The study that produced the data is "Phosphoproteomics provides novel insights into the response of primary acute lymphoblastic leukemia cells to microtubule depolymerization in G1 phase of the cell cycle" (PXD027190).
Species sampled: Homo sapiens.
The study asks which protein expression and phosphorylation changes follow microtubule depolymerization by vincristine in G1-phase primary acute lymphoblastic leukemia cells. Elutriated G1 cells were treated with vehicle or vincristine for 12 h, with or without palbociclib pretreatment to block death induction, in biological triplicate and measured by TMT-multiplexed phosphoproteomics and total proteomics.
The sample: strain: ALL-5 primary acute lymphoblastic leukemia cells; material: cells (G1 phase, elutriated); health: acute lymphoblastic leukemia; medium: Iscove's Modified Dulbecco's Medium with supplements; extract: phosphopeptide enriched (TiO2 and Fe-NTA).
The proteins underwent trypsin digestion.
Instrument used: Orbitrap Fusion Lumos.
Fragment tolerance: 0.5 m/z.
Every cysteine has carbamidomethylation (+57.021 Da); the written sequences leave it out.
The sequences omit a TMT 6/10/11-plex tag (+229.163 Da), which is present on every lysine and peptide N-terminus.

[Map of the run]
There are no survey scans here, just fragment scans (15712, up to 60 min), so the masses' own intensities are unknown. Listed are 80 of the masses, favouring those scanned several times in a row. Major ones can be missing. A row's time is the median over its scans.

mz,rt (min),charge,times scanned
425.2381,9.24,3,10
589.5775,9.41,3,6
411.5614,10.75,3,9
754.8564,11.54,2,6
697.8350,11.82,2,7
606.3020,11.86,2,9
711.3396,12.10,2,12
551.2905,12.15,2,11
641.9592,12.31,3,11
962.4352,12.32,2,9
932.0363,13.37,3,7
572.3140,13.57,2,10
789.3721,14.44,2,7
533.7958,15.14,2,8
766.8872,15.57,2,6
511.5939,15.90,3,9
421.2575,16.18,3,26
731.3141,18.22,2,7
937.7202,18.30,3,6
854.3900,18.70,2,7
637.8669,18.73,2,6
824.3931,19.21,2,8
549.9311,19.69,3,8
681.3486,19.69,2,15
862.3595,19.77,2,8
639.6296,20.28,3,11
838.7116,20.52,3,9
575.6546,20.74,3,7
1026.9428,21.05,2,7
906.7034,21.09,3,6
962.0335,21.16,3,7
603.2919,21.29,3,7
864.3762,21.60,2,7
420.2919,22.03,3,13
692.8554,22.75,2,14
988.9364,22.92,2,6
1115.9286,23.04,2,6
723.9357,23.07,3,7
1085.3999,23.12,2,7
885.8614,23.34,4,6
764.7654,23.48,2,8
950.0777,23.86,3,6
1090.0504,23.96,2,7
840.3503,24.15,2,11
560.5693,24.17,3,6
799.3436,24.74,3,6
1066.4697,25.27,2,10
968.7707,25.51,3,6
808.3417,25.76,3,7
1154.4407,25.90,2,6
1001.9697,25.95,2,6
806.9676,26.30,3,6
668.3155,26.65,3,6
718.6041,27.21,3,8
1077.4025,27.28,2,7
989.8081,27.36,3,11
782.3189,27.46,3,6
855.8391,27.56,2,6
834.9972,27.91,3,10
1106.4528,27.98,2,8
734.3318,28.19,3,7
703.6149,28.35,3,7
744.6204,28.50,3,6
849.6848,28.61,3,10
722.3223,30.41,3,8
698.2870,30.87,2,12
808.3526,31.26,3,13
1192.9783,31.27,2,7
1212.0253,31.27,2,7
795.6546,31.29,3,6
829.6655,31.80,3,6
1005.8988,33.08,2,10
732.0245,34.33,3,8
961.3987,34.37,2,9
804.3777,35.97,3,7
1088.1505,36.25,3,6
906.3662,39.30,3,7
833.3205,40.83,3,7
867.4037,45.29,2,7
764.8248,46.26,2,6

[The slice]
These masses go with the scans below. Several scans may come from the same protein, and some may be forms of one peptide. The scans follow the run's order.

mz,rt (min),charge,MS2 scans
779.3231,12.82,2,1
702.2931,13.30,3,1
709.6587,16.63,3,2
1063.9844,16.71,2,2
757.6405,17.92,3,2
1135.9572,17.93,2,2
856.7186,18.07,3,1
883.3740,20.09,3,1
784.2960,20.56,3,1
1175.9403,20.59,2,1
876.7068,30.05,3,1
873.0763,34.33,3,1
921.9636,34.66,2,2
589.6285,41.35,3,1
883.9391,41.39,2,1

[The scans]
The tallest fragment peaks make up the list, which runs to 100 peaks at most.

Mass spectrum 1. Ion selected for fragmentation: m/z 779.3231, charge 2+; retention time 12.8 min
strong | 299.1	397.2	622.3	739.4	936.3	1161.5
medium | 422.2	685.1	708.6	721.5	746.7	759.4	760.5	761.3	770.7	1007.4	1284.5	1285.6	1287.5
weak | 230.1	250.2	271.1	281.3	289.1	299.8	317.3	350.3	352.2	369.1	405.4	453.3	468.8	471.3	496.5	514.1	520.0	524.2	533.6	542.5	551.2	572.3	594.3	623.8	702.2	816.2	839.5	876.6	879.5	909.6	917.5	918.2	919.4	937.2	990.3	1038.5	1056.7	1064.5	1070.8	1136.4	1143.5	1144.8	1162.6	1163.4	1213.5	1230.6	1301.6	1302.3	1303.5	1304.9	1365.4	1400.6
Annotated peaks: 1161.5 = y10, 936.3 = y7, 622.3 = b4, 397.2 = b1, 770.7 = precursor-H2O++, 1285.6 = b10-H3PO4, 1007.4 = y8 or b7, 422.2 = y3, 1143.5 = y10-H2O, 1064.5 = y9, 937.2 = y7 M+1, 594.3 = a4, 1038.5 = b8-H3PO4, 468.8 = y7++, 1162.6 = y10 M+1, 919.4 = y7-NH3, 879.5 = b6, 369.1 = a1, 1136.4 = b8, 453.3 = b3-H3PO4
Candidate sequences:
1. S[Phospho]PGAPCQECSR: 0.99

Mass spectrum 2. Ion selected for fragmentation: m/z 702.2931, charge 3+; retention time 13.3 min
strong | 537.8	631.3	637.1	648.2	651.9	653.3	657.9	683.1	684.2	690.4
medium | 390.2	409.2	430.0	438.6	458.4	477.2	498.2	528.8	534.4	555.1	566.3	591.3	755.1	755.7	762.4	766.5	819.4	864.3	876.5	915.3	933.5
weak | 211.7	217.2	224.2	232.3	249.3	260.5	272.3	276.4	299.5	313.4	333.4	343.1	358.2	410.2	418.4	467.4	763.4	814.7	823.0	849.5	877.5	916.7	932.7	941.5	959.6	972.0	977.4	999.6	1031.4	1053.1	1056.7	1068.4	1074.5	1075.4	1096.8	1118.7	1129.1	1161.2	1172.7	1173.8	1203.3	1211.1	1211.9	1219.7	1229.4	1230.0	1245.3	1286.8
Annotated peaks: 653.3 = b4, 631.3 = y8-NH3, 537.8 = y14++, 651.9 = b12-H3PO4++, 648.2 = y8, 591.3 = y7, 876.5 = y12, 762.4 = y10, 438.6 = y12++, 933.5 = b7-H3PO4, 534.4 = y6, 864.3 = b6, 528.8 = y14-H2O++, 498.2 = b3-H3PO4, 819.4 = y11, 555.1 = b4-H3PO4, 390.2 = y4, 566.3 = b9-H3PO4++, 477.2 = y5, 755.7 = y18++, 430.0 = y12-H2O++, 915.3 = b19++, 763.4 = y10 M+1, 916.7 = b20-H3PO4++, 849.5 = b17-H2O++, 814.7 = b16++, 358.2 = b1, 1074.5 = y14, 333.4 = y3, 877.5 = y12 M+1, 977.4 = y13, 1075.4 = y14 M+1, 1031.4 = b7
Candidate sequences:
1. QS[Phospho]AGPNS[Phospho]PTGGGGGGGSGGTR: 0.99

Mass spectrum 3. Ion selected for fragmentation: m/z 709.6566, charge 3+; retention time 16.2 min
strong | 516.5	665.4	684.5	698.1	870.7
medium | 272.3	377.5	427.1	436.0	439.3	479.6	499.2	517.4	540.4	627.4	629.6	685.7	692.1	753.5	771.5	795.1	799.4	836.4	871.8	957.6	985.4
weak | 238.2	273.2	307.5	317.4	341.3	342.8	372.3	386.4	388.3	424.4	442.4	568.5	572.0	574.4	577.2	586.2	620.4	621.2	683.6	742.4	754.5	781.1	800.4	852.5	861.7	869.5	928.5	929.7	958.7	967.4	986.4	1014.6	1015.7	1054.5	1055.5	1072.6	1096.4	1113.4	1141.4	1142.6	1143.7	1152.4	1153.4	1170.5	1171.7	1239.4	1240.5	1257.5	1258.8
Annotated peaks: 870.7 = b8 or y18++, 516.5 = b4, 684.5 = b6, 629.6 = b12++ or y12++, 479.6 = b9++, 439.3 = y3, 799.4 = y7, 272.3 = y2, 540.4 = y4, 985.4 = y9, 753.5 = b7-H2O, 685.7 = b6 M+1, 627.4 = y5, 957.6 = b9, 499.2 = b10-H2O++, 771.5 = b7, 517.4 = b4 M+1, 436.0 = y8++ or b8++, 572.0 = b11++, 388.3 = b2, 852.5 = y8-H2O, 800.4 = y7 M+1, 754.5 = b7-H2O M+1, 986.4 = y9 M+1, 1170.5 = y11, 1257.5 = y12, 958.7 = b9 M+1, 341.3 = y3-H3PO4, 442.4 = y4-H3PO4, 1014.6 = b10, 1258.8 = y13-H3PO4, 1171.7 = y11 M+1, 1072.6 = y11-H3PO4, 317.4 = b1
Candidate sequences:
1. SAGAPASVSGQDADGSTS[Phospho]PR: 0.95

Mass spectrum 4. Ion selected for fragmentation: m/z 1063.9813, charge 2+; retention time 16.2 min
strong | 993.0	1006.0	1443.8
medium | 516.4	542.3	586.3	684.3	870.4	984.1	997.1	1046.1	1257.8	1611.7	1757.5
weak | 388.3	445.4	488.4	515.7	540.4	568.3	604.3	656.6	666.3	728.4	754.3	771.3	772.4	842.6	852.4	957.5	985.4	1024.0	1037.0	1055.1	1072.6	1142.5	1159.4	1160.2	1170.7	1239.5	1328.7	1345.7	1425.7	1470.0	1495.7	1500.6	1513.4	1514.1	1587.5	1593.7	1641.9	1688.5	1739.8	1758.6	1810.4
Same neutral mass as scan 3, in a different charge state and at about the same time. The peaks in common include that scan's b2, b4, b7, b9 and y9.
Annotated peaks: 1443.8 = y14 or b14, 1257.8 = b12, 684.3 = y6 or b6, 870.4 = y8, 586.3 = y6-H3PO4, 516.4 = b4, 1611.7 = y16, 772.4 = y8-H3PO4, 1739.8 = y18, 445.4 = b3, 957.5 = b9, 1055.1 = precursor-H2O++, 488.4 = a4, 1328.7 = b13, 771.3 = b7, 1142.5 = b11, 985.4 = y9, 1159.4 = y12-H3PO4, 388.3 = b2, 1072.6 = y11-H3PO4, 1593.7 = y16-H2O, 1345.7 = y14-H3PO4, 1641.9 = y18-H3PO4, 1160.2 = y12-H3PO4 M+1
Candidate sequences:
1. SAGAPASVSGQDADGSTS[Phospho]PR: 0.95

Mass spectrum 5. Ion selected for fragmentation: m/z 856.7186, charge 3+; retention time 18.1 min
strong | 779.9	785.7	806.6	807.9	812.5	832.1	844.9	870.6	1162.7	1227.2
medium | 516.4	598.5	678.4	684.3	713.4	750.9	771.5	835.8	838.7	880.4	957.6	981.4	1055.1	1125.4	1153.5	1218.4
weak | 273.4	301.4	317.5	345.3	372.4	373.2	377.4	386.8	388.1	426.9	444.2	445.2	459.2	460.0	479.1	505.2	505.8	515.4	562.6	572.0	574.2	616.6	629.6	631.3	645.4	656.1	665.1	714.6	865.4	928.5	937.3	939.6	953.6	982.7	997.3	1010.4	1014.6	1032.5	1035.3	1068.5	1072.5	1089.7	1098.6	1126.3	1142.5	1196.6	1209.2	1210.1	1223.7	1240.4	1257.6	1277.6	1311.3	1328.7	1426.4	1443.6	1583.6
Relative to scan 4, the neutral mass is about 441.19 Da heavier. Recurring here: that scan's b3, b4, b7, b9, b12 and b13.
Annotated peaks: 1227.2 = b23++, 870.6 = b8, 806.6 = y15++, 1162.7 = b22++, 785.7 = b16-H2O++, 844.9 = b17++, 516.4 = b4, 713.4 = y6, 1055.1 = b20++, 835.8 = b17-H2O++, 684.3 = b6, 880.4 = y7, 598.5 = y5-H2O, 1125.4 = y10, 771.5 = b7, 981.4 = y8, 957.6 = b9, 750.9 = b15++, 1218.4 = b23-H2O++ or b23-NH3++, 1153.5 = b22-H2O++, 1089.7 = b21-H2O++, 714.6 = y6 M+1, 445.2 = b3, 1443.6 = b14, 1257.6 = b12, 1014.6 = b10, 1098.6 = b21++, 1240.4 = y11, 1068.5 = y9, 1328.7 = b13, 939.6 = b9-H2O, 1126.3 = y10 M+1
Candidate sequences:
1. SAGAPASVSGQDADGSTS[Phospho]PRSQEP: 0.95

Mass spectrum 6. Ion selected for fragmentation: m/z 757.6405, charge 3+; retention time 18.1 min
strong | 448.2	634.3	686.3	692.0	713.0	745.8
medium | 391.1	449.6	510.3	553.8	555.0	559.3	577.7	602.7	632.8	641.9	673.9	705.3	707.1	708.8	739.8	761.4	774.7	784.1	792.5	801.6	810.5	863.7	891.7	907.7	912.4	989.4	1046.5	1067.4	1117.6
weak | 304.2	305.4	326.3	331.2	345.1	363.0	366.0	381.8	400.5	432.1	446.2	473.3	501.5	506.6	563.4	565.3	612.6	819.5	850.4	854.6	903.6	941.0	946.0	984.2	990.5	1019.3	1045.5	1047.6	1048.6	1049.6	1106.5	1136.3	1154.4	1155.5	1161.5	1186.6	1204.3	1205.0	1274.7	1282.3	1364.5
Annotated peaks: 634.3 = y6, 448.2 = y4, 577.7 = y11++, 810.5 = b12-H2O++, 1117.6 = b7, 705.3 = y7, 792.5 = y8, 863.7 = b14-H3PO4++, 784.1 = b11++, 912.4 = b14++, 761.4 = y14-H2O++, 673.9 = b9-H2O++, 391.1 = y3, 891.7 = b6-H3PO4 or b15-H3PO4++, 1067.4 = y10, 989.4 = b6, 559.3 = y5-H2O or b7++, 641.9 = y12++, 632.8 = y12-H2O++, 941.0 = b15++, 1154.4 = y11, 819.5 = b12++, 990.5 = b6 M+1, 565.3 = b3, 903.6 = b14-H2O++, 304.2 = y2, 1186.6 = b8-H2O, 1155.5 = y11 M+1, 331.2 = b1, 1106.5 = b8-H3PO4, 1364.5 = b9
Candidate sequences:
1. TSFS[Phospho]QEQSCDSAGEGSER: 0.85
2. TS[Phospho]FSQEQSCDSAGEGSER: 0.10
Localization is not certain.

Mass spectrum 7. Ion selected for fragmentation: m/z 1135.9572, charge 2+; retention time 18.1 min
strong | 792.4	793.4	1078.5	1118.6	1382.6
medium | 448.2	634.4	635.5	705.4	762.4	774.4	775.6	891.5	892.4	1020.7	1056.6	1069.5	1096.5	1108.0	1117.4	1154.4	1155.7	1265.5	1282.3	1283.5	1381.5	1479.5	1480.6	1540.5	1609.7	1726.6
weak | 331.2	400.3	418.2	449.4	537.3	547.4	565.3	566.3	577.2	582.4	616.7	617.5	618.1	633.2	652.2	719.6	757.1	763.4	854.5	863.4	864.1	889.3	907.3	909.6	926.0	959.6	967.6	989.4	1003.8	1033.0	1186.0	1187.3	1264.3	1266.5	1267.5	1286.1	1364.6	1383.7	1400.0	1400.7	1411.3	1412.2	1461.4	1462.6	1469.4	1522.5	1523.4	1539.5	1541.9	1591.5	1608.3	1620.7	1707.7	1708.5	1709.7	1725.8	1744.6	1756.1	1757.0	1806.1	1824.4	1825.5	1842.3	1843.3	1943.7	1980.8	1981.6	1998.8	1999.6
The same neutral mass as scan 6, in a different charge state and at about the same time. Shared peaks include that scan's b3, b6, b7, b9, y4, y7, y8 and y11.
Annotated peaks: 792.4 = y8, 793.4 = y8 M+1, 1381.5 = b10-H3PO4, 634.4 = b4-H3PO4 or y6, 448.2 = y4, 891.5 = b6-H3PO4, 1154.4 = y11, 774.4 = y8-H2O, 1479.5 = b10, 1265.5 = y12-NH3, 1117.4 = b7, 892.4 = b6-H3PO4 M+1, 762.4 = b5-H3PO4, 705.4 = y7, 1282.3 = y12, 989.4 = b6, 565.3 = b3, 418.2 = b2, 1725.8 = b14-H3PO4, 907.3 = y9, 1364.6 = b9, 1522.5 = y14-NH3, 1523.4 = y14-NH3 M+1, 1998.8 = b17-H3PO4, 763.4 = b5-H3PO4 M+1, 1462.6 = b10-NH3, 331.2 = b1, 537.3 = a3, 889.3 = y9-H2O, 1620.7 = b12-NH3, 1461.4 = b10-H2O, 547.4 = b3-H2O, 577.2 = y5, 566.3 = b3 M+1
Candidate sequences:
1. TSFS[Phospho]QEQSCDSAGEGSER: 0.90
2. TS[Phospho]FSQEQSCDSAGEGSER: 0.05
Localization is not certain.

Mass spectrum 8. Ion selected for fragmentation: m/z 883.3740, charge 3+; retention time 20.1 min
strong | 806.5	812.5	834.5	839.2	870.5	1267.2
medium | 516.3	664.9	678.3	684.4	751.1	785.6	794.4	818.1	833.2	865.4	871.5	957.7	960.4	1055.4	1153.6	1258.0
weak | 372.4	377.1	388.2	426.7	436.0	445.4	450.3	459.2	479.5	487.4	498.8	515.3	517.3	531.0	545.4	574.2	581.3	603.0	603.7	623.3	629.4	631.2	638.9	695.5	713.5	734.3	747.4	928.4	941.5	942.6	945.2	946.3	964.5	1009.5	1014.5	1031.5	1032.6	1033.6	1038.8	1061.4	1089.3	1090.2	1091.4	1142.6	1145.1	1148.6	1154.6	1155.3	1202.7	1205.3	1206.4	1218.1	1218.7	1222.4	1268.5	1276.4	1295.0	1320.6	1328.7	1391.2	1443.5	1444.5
Relative to scan 5, the neutral mass is about 79.97 Da heavier. Recurring here: that scan's b4, b6, b8, b9, b10, b13, b15++ and b20++. Moved by the same mass, divided by the ion's charge: scan 5's b22++ to 1202.7, b23++ to 1267.2, y7 to 960.4, y8 to 1061.4, y9 to 1148.6.
Annotated peaks: 1267.2 = b23++, 870.5 = b8, 794.4 = b16++, 818.1 = y14++, 516.3 = b4, 871.5 = b8 M+1, 785.6 = b16-H2O++, 1153.6 = b22-H3PO4++, 1055.4 = b20++, 684.4 = b6, 751.1 = b15++, 957.7 = b9, 678.3 = y5-H2O, 960.4 = y7, 664.9 = b13++, 1205.3 = y10, 1202.7 = b22++, 1061.4 = y8, 629.4 = b12++, 1142.6 = b11, 1218.1 = b23-H3PO4++, 695.5 = y6-H3PO4, 1014.5 = b10, 517.3 = b4 M+1, 388.2 = b2, 1222.4 = y11-H3PO4, 1148.6 = y9, 1206.4 = y10 M+1, 1328.7 = b13
Candidate sequences:
1. SAGAPASVSGQDADGSTS[Phospho]PRS[Phospho]QEP: 0.85

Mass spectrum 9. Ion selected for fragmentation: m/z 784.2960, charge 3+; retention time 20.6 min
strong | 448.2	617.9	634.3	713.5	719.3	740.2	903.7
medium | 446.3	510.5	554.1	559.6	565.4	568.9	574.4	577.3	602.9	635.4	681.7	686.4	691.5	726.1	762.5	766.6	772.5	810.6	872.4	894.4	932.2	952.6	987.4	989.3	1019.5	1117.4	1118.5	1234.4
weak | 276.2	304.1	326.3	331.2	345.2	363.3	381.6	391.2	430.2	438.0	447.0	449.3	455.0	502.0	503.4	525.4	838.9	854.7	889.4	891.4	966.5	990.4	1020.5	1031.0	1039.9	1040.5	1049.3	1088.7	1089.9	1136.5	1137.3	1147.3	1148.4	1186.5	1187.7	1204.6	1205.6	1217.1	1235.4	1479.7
Compared with scan 7, the neutral mass is about 79.97 Da heavier. Recurring here: scan 7's b1, b3, b6, b7, b10, y4 and y5. Shifted by that mass: scan 7's y8 to 872.4, y9 to 987.4, y11 to 1234.4.
Annotated peaks: 617.9 = y11++, 634.3 = y6, 448.2 = y4, 740.2 = b10++, 903.7 = b14-H3PO4++, 1117.4 = b7, 510.5 = b7-H3PO4++, 810.6 = y14++ or b12-H3PO4++, 989.3 = b6, 1118.5 = b7 M+1, 762.5 = b5-H3PO4, 568.9 = y11-H3PO4++, 635.4 = y6 M+1, 681.7 = y12++, 691.5 = b10-H3PO4++, 872.4 = y8, 577.3 = y5, 574.4 = y10++, 446.3 = b6-H3PO4++, 932.2 = b15-H3PO4++, 1234.4 = y11, 987.4 = y9, 952.6 = b14++, 1019.5 = b7-H3PO4, 565.4 = b3, 990.4 = b6 M+1, 391.2 = y3, 889.4 = y9-H3PO4, 838.9 = b13-H3PO4++, 304.1 = y2, 449.3 = y4 M+1, 891.4 = b6-H3PO4, 525.4 = y10-H3PO4++, 1049.3 = y10-H3PO4, 430.2 = y4-H2O, 1147.3 = y10, 1204.6 = b8, 1020.5 = b7-H3PO4 M+1, 1235.4 = y11 M+1, 1039.9 = b17-H3PO4++, 1186.5 = b8-H2O, 1136.5 = y11-H3PO4, 1187.7 = b8-H2O M+1, 1148.4 = y10 M+1, 331.2 = b1, 1205.6 = b8 M+1, 1479.7 = b10
Candidate sequences:
1. TSFS[Phospho]QEQSCDS[Phospho]AGEGSER: 0.75
2. TS[Phospho]FSQEQSCDS[Phospho]AGEGSER: 0.20
Localization is not certain.

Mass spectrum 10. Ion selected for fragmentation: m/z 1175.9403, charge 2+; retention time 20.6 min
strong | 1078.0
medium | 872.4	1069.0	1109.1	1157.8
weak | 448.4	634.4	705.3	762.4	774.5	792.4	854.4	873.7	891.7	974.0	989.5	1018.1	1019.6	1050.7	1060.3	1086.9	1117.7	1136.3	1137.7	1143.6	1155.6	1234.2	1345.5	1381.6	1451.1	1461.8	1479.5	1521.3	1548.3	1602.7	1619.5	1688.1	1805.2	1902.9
Annotated peaks: 872.4 = y8, 1019.6 = b7-H3PO4, 1479.5 = b10, 774.5 = y8-H3PO4, 1381.6 = b10-H3PO4, 1117.7 = b7, 448.4 = y4, 989.5 = b6, 705.3 = y7, 1345.5 = y12-NH3, 762.4 = b5-H3PO4, 891.7 = b6-H3PO4
Candidate sequences:
1. TSFS[Phospho]QEQSCDS[Phospho]AGEGSER: 0.40
2. TS[Phospho]FSQEQSCDS[Phospho]AGEGSER: 0.35
3. T[Phospho]SFSQEQSCDS[Phospho]AGEGSER: 0.15
Localization is not certain.

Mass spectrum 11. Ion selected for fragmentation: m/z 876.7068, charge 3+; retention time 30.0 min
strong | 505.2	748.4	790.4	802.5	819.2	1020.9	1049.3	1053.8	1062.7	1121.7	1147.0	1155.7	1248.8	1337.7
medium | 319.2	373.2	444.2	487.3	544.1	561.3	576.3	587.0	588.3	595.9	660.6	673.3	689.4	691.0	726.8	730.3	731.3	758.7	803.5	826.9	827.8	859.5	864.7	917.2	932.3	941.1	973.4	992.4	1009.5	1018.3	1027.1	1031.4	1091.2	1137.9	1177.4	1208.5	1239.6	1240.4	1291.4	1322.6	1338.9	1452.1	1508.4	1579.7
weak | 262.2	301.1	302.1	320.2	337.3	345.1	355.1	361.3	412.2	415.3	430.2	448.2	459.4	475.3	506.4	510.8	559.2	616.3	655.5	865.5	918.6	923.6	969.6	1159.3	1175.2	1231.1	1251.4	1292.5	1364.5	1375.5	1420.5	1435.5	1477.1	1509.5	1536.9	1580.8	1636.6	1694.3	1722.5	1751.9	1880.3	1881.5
Annotated peaks: -
Candidate sequences: no confident match

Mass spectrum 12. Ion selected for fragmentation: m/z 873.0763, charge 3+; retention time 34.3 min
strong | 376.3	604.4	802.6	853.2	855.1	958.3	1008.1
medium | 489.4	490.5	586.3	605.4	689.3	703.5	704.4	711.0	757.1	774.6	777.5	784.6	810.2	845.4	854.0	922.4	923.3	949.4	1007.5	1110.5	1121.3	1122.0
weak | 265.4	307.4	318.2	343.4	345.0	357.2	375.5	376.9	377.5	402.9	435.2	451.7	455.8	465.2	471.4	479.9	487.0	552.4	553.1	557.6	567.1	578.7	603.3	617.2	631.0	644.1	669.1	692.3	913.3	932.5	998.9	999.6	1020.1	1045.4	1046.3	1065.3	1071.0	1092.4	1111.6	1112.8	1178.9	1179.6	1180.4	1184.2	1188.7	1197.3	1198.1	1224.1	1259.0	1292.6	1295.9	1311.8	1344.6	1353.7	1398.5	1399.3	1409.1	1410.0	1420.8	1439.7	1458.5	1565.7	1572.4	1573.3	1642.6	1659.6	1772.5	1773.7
Annotated peaks: 958.3 = b16++, 604.4 = y3, 376.3 = y1, 703.5 = y4, 922.4 = b15++, 1007.5 = b17++, 774.6 = y5, 845.4 = y6, 489.4 = y2, 704.4 = y4 M+1, 605.4 = y3 M+1, 1121.3 = b19++, 1110.5 = b8, 711.0 = y11++, 490.5 = y2 M+1, 1111.6 = b8 M+1, 1197.3 = b9, 1092.4 = b8-H2O, 471.4 = y2-H2O, 1420.8 = y11, 1659.6 = b13
Candidate sequences:
1. GSM[Oxidation]SDGSY[Phospho]SPDYSLAAVDLK: 0.50
2. GSM[Oxidation]S[Phospho]DGSYSPDYSLAAVDLK: 0.25
3. GSM[Oxidation]SDGS[Phospho]YSPDYSLAAVDLK: 0.10
4. GS[Phospho]M[Oxidation]SDGSYSPDYSLAAVDLK: 0.10
Localization is not certain.

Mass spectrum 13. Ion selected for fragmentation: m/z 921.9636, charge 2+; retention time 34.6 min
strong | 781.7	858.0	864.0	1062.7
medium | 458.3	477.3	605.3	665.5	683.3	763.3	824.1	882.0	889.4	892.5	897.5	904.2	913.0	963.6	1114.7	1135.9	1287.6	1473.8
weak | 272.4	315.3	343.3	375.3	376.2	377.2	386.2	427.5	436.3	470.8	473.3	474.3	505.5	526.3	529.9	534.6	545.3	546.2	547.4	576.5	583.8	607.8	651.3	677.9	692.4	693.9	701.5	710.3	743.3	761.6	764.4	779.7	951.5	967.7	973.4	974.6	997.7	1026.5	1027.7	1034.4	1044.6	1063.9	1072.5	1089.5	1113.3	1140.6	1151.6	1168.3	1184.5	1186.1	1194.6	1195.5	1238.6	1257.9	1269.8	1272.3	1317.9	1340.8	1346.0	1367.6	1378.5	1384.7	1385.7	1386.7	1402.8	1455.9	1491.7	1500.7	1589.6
Annotated peaks: 1062.7 = b8, 781.7 = y7, 913.0 = precursor-H2O++, 963.6 = b7, 458.3 = b2, 683.3 = y7-H3PO4, 892.5 = b6, 1473.8 = b13-H3PO4, 1287.6 = y13-H3PO4, 763.3 = y7-H2O, 605.3 = b3, 272.4 = y2, 779.7 = b5, 951.5 = y9, 1151.6 = y11, 1063.9 = b8 M+1, 1385.7 = y13, 692.4 = b4, 1044.6 = b8-H2O, 761.6 = b5-H2O, 1367.6 = y13-H2O, 1140.6 = y12-H3PO4, 576.5 = y11++, 343.3 = b1, 1402.8 = y14-H3PO4, 1238.6 = y12, 1500.7 = y14, 315.3 = a1, 526.3 = y4
Candidate sequences:
1. IDFSSIAVPGTSS[Phospho]PR: 0.60
2. IDFSSIAVPGTS[Phospho]SPR: 0.40
Localization is not certain.

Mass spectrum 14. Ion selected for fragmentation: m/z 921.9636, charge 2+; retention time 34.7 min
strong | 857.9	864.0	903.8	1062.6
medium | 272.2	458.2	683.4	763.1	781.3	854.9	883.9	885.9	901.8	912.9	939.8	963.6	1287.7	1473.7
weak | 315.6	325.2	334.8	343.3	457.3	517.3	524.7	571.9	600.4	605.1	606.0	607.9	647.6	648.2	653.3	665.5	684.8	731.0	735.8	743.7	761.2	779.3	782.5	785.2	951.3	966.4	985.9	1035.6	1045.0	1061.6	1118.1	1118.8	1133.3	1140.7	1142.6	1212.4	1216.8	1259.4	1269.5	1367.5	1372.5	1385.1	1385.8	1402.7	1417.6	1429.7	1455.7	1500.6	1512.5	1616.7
Annotated peaks: 1062.6 = b8, 781.3 = y7, 683.4 = y7-H3PO4, 458.2 = b2, 963.6 = b7, 912.9 = precursor-H2O++, 1473.7 = b13-H3PO4, 763.1 = y7-H2O, 1287.7 = y13-H3PO4, 272.2 = y2, 782.5 = y8-H3PO4, 761.2 = b5-H2O, 605.1 = b3, 779.3 = b5, 951.3 = y9, 1216.8 = b10, 1402.7 = y14-H3PO4, 1140.7 = y12-H3PO4
Candidate sequences:
1. IDFSSIAVPGTSS[Phospho]PR: 0.75
2. IDFSSIAVPGTS[Phospho]SPR: 0.15
3. IDFSSIAVPGT[Phospho]SSPR: 0.05
Localization is not certain.

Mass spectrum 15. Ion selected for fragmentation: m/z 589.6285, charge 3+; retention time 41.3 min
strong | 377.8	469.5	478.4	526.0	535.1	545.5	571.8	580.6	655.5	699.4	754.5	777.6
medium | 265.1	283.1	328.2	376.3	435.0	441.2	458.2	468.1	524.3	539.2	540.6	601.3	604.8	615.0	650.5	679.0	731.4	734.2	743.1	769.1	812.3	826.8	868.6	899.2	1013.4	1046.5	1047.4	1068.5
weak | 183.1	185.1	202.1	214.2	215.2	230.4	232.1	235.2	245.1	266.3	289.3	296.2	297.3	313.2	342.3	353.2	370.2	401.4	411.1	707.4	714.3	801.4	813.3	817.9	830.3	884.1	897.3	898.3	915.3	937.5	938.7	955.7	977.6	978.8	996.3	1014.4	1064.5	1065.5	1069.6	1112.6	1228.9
Annotated peaks: 526.0 = b8-H2O++, 478.4 = b7++, 777.6 = b13-H3PO4++, 535.1 = b8++, 655.5 = b4, 754.5 = b5, 377.8 = b5++, 469.5 = b7-H2O++, 615.0 = b9++, 539.2 = y5, 468.1 = y4, 650.5 = b10++, 826.8 = b13++, 524.3 = b3-H2O, 679.0 = b11++, 601.3 = y6-H3PO4, 283.1 = y2, 743.1 = b12++, 265.1 = y2-H2O, 328.2 = b4++, 812.3 = y7, 868.6 = b6, 1013.4 = y9, 435.0 = b6++, 899.2 = y8, 441.2 = y5-H3PO4, 937.5 = b7-H2O, 714.3 = y7-H3PO4, 370.2 = y4-H3PO4, 411.1 = y3, 955.7 = b7, 185.1 = y2-H3PO4, 801.4 = y8-H3PO4, 813.3 = y7 M+1, 996.3 = y9-NH3, 313.2 = y3-H3PO4, 938.7 = b7-H2O M+1
Candidate sequences:
1. LQALVNSLCAGQS[Phospho]P: 0.99

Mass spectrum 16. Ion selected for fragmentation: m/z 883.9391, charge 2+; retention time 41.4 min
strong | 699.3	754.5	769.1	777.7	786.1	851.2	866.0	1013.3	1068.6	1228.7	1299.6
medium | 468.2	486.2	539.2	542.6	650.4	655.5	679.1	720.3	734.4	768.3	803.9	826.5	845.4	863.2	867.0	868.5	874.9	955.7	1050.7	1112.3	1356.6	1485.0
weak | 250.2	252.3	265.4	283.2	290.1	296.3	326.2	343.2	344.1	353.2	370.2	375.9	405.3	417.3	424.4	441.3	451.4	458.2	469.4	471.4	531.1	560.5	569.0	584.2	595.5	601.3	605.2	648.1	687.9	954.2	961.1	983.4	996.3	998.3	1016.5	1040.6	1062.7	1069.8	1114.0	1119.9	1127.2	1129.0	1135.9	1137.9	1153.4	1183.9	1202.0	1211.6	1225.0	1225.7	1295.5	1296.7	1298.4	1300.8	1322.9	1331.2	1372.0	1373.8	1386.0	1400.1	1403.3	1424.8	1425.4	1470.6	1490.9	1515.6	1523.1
The same neutral mass as scan 15, in a different charge state and at about the same time. The peaks in common include that scan's b4, b5, b6, b7, y2, y4, y5 and y9.
Annotated peaks: 1068.6 = b8, 754.5 = b5, 699.3 = y6, 1299.6 = b10, 1013.3 = y9, 1228.7 = b9, 1485.0 = b12, 868.5 = b6, 655.5 = b4, 468.2 = y4, 539.2 = y5, 955.7 = b7, 542.6 = b3, 874.9 = precursor-H2O++, 1050.7 = b8-H2O, 1112.3 = y10, 1356.6 = b11, 601.3 = y6-H3PO4, 471.4 = b2, 283.2 = y2, 1069.8 = b8 M+1, 1300.8 = b10 M+1, 996.3 = y9-NH3, 370.2 = y4-H3PO4, 1225.7 = y11, 1211.6 = b9-NH3, 441.3 = y5-H3PO4, 1296.7 = y12, 343.2 = b1, 1424.8 = y13
Candidate sequences:
1. LQALVNSLCAGQS[Phospho]P: 0.99

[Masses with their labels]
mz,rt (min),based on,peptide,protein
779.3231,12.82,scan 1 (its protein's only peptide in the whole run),S[Phospho]PGAPCQECSR,RNF216 (rests on one peptide)
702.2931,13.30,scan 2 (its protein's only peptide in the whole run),QS[Phospho]AGPNS[Phospho]PTGGGGGGGSGGTR,ZSWIM8 (rests on one peptide)
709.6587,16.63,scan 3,SAGAPASVSGQDADGSTS[Phospho]PR,MATK
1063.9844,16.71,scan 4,SAGAPASVSGQDADGSTS[Phospho]PR,MATK
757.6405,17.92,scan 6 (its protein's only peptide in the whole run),TSFS[Phospho]QEQSCDSAGEGSER (site uncertain),ARHGAP12 (rests on one peptide)
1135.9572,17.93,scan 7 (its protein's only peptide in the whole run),TSFS[Phospho]QEQSCDSAGEGSER (site uncertain),ARHGAP12 (rests on one peptide)
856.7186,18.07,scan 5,SAGAPASVSGQDADGSTS[Phospho]PRSQEP,MATK
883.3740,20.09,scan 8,SAGAPASVSGQDADGSTS[Phospho]PRS[Phospho]QEP,MATK
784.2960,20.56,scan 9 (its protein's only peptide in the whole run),TSFS[Phospho]QEQSCDS[Phospho]AGEGSER (site uncertain),ARHGAP12 (rests on one peptide)
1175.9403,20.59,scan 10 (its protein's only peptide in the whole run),TSFS[Phospho]QEQSCDS[Phospho]AGEGSER (site uncertain),ARHGAP12 (rests on one peptide)
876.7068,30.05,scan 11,unlabelled,-
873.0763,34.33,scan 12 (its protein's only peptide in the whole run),GSM[Oxidation]SDGSY[Phospho]SPDYSLAAVDLK (site uncertain),PDE1A (rests on one peptide)
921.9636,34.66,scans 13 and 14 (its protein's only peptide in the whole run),IDFSSIAVPGTSS[Phospho]PR (site uncertain),DDI2 (rests on one peptide)
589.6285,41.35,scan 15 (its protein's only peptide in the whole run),LQALVNSLCAGQS[Phospho]P,NAPRT (rests on one peptide)
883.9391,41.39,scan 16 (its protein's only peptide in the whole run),LQALVNSLCAGQS[Phospho]P,NAPRT (rests on one peptide)

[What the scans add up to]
- Scans 3, 4, 5 and 8: 2 peptides of Megakaryocyte-associated tyrosine-protein kinase (MATK, P42679). These scans cover residues 484-507 of its 507 residues.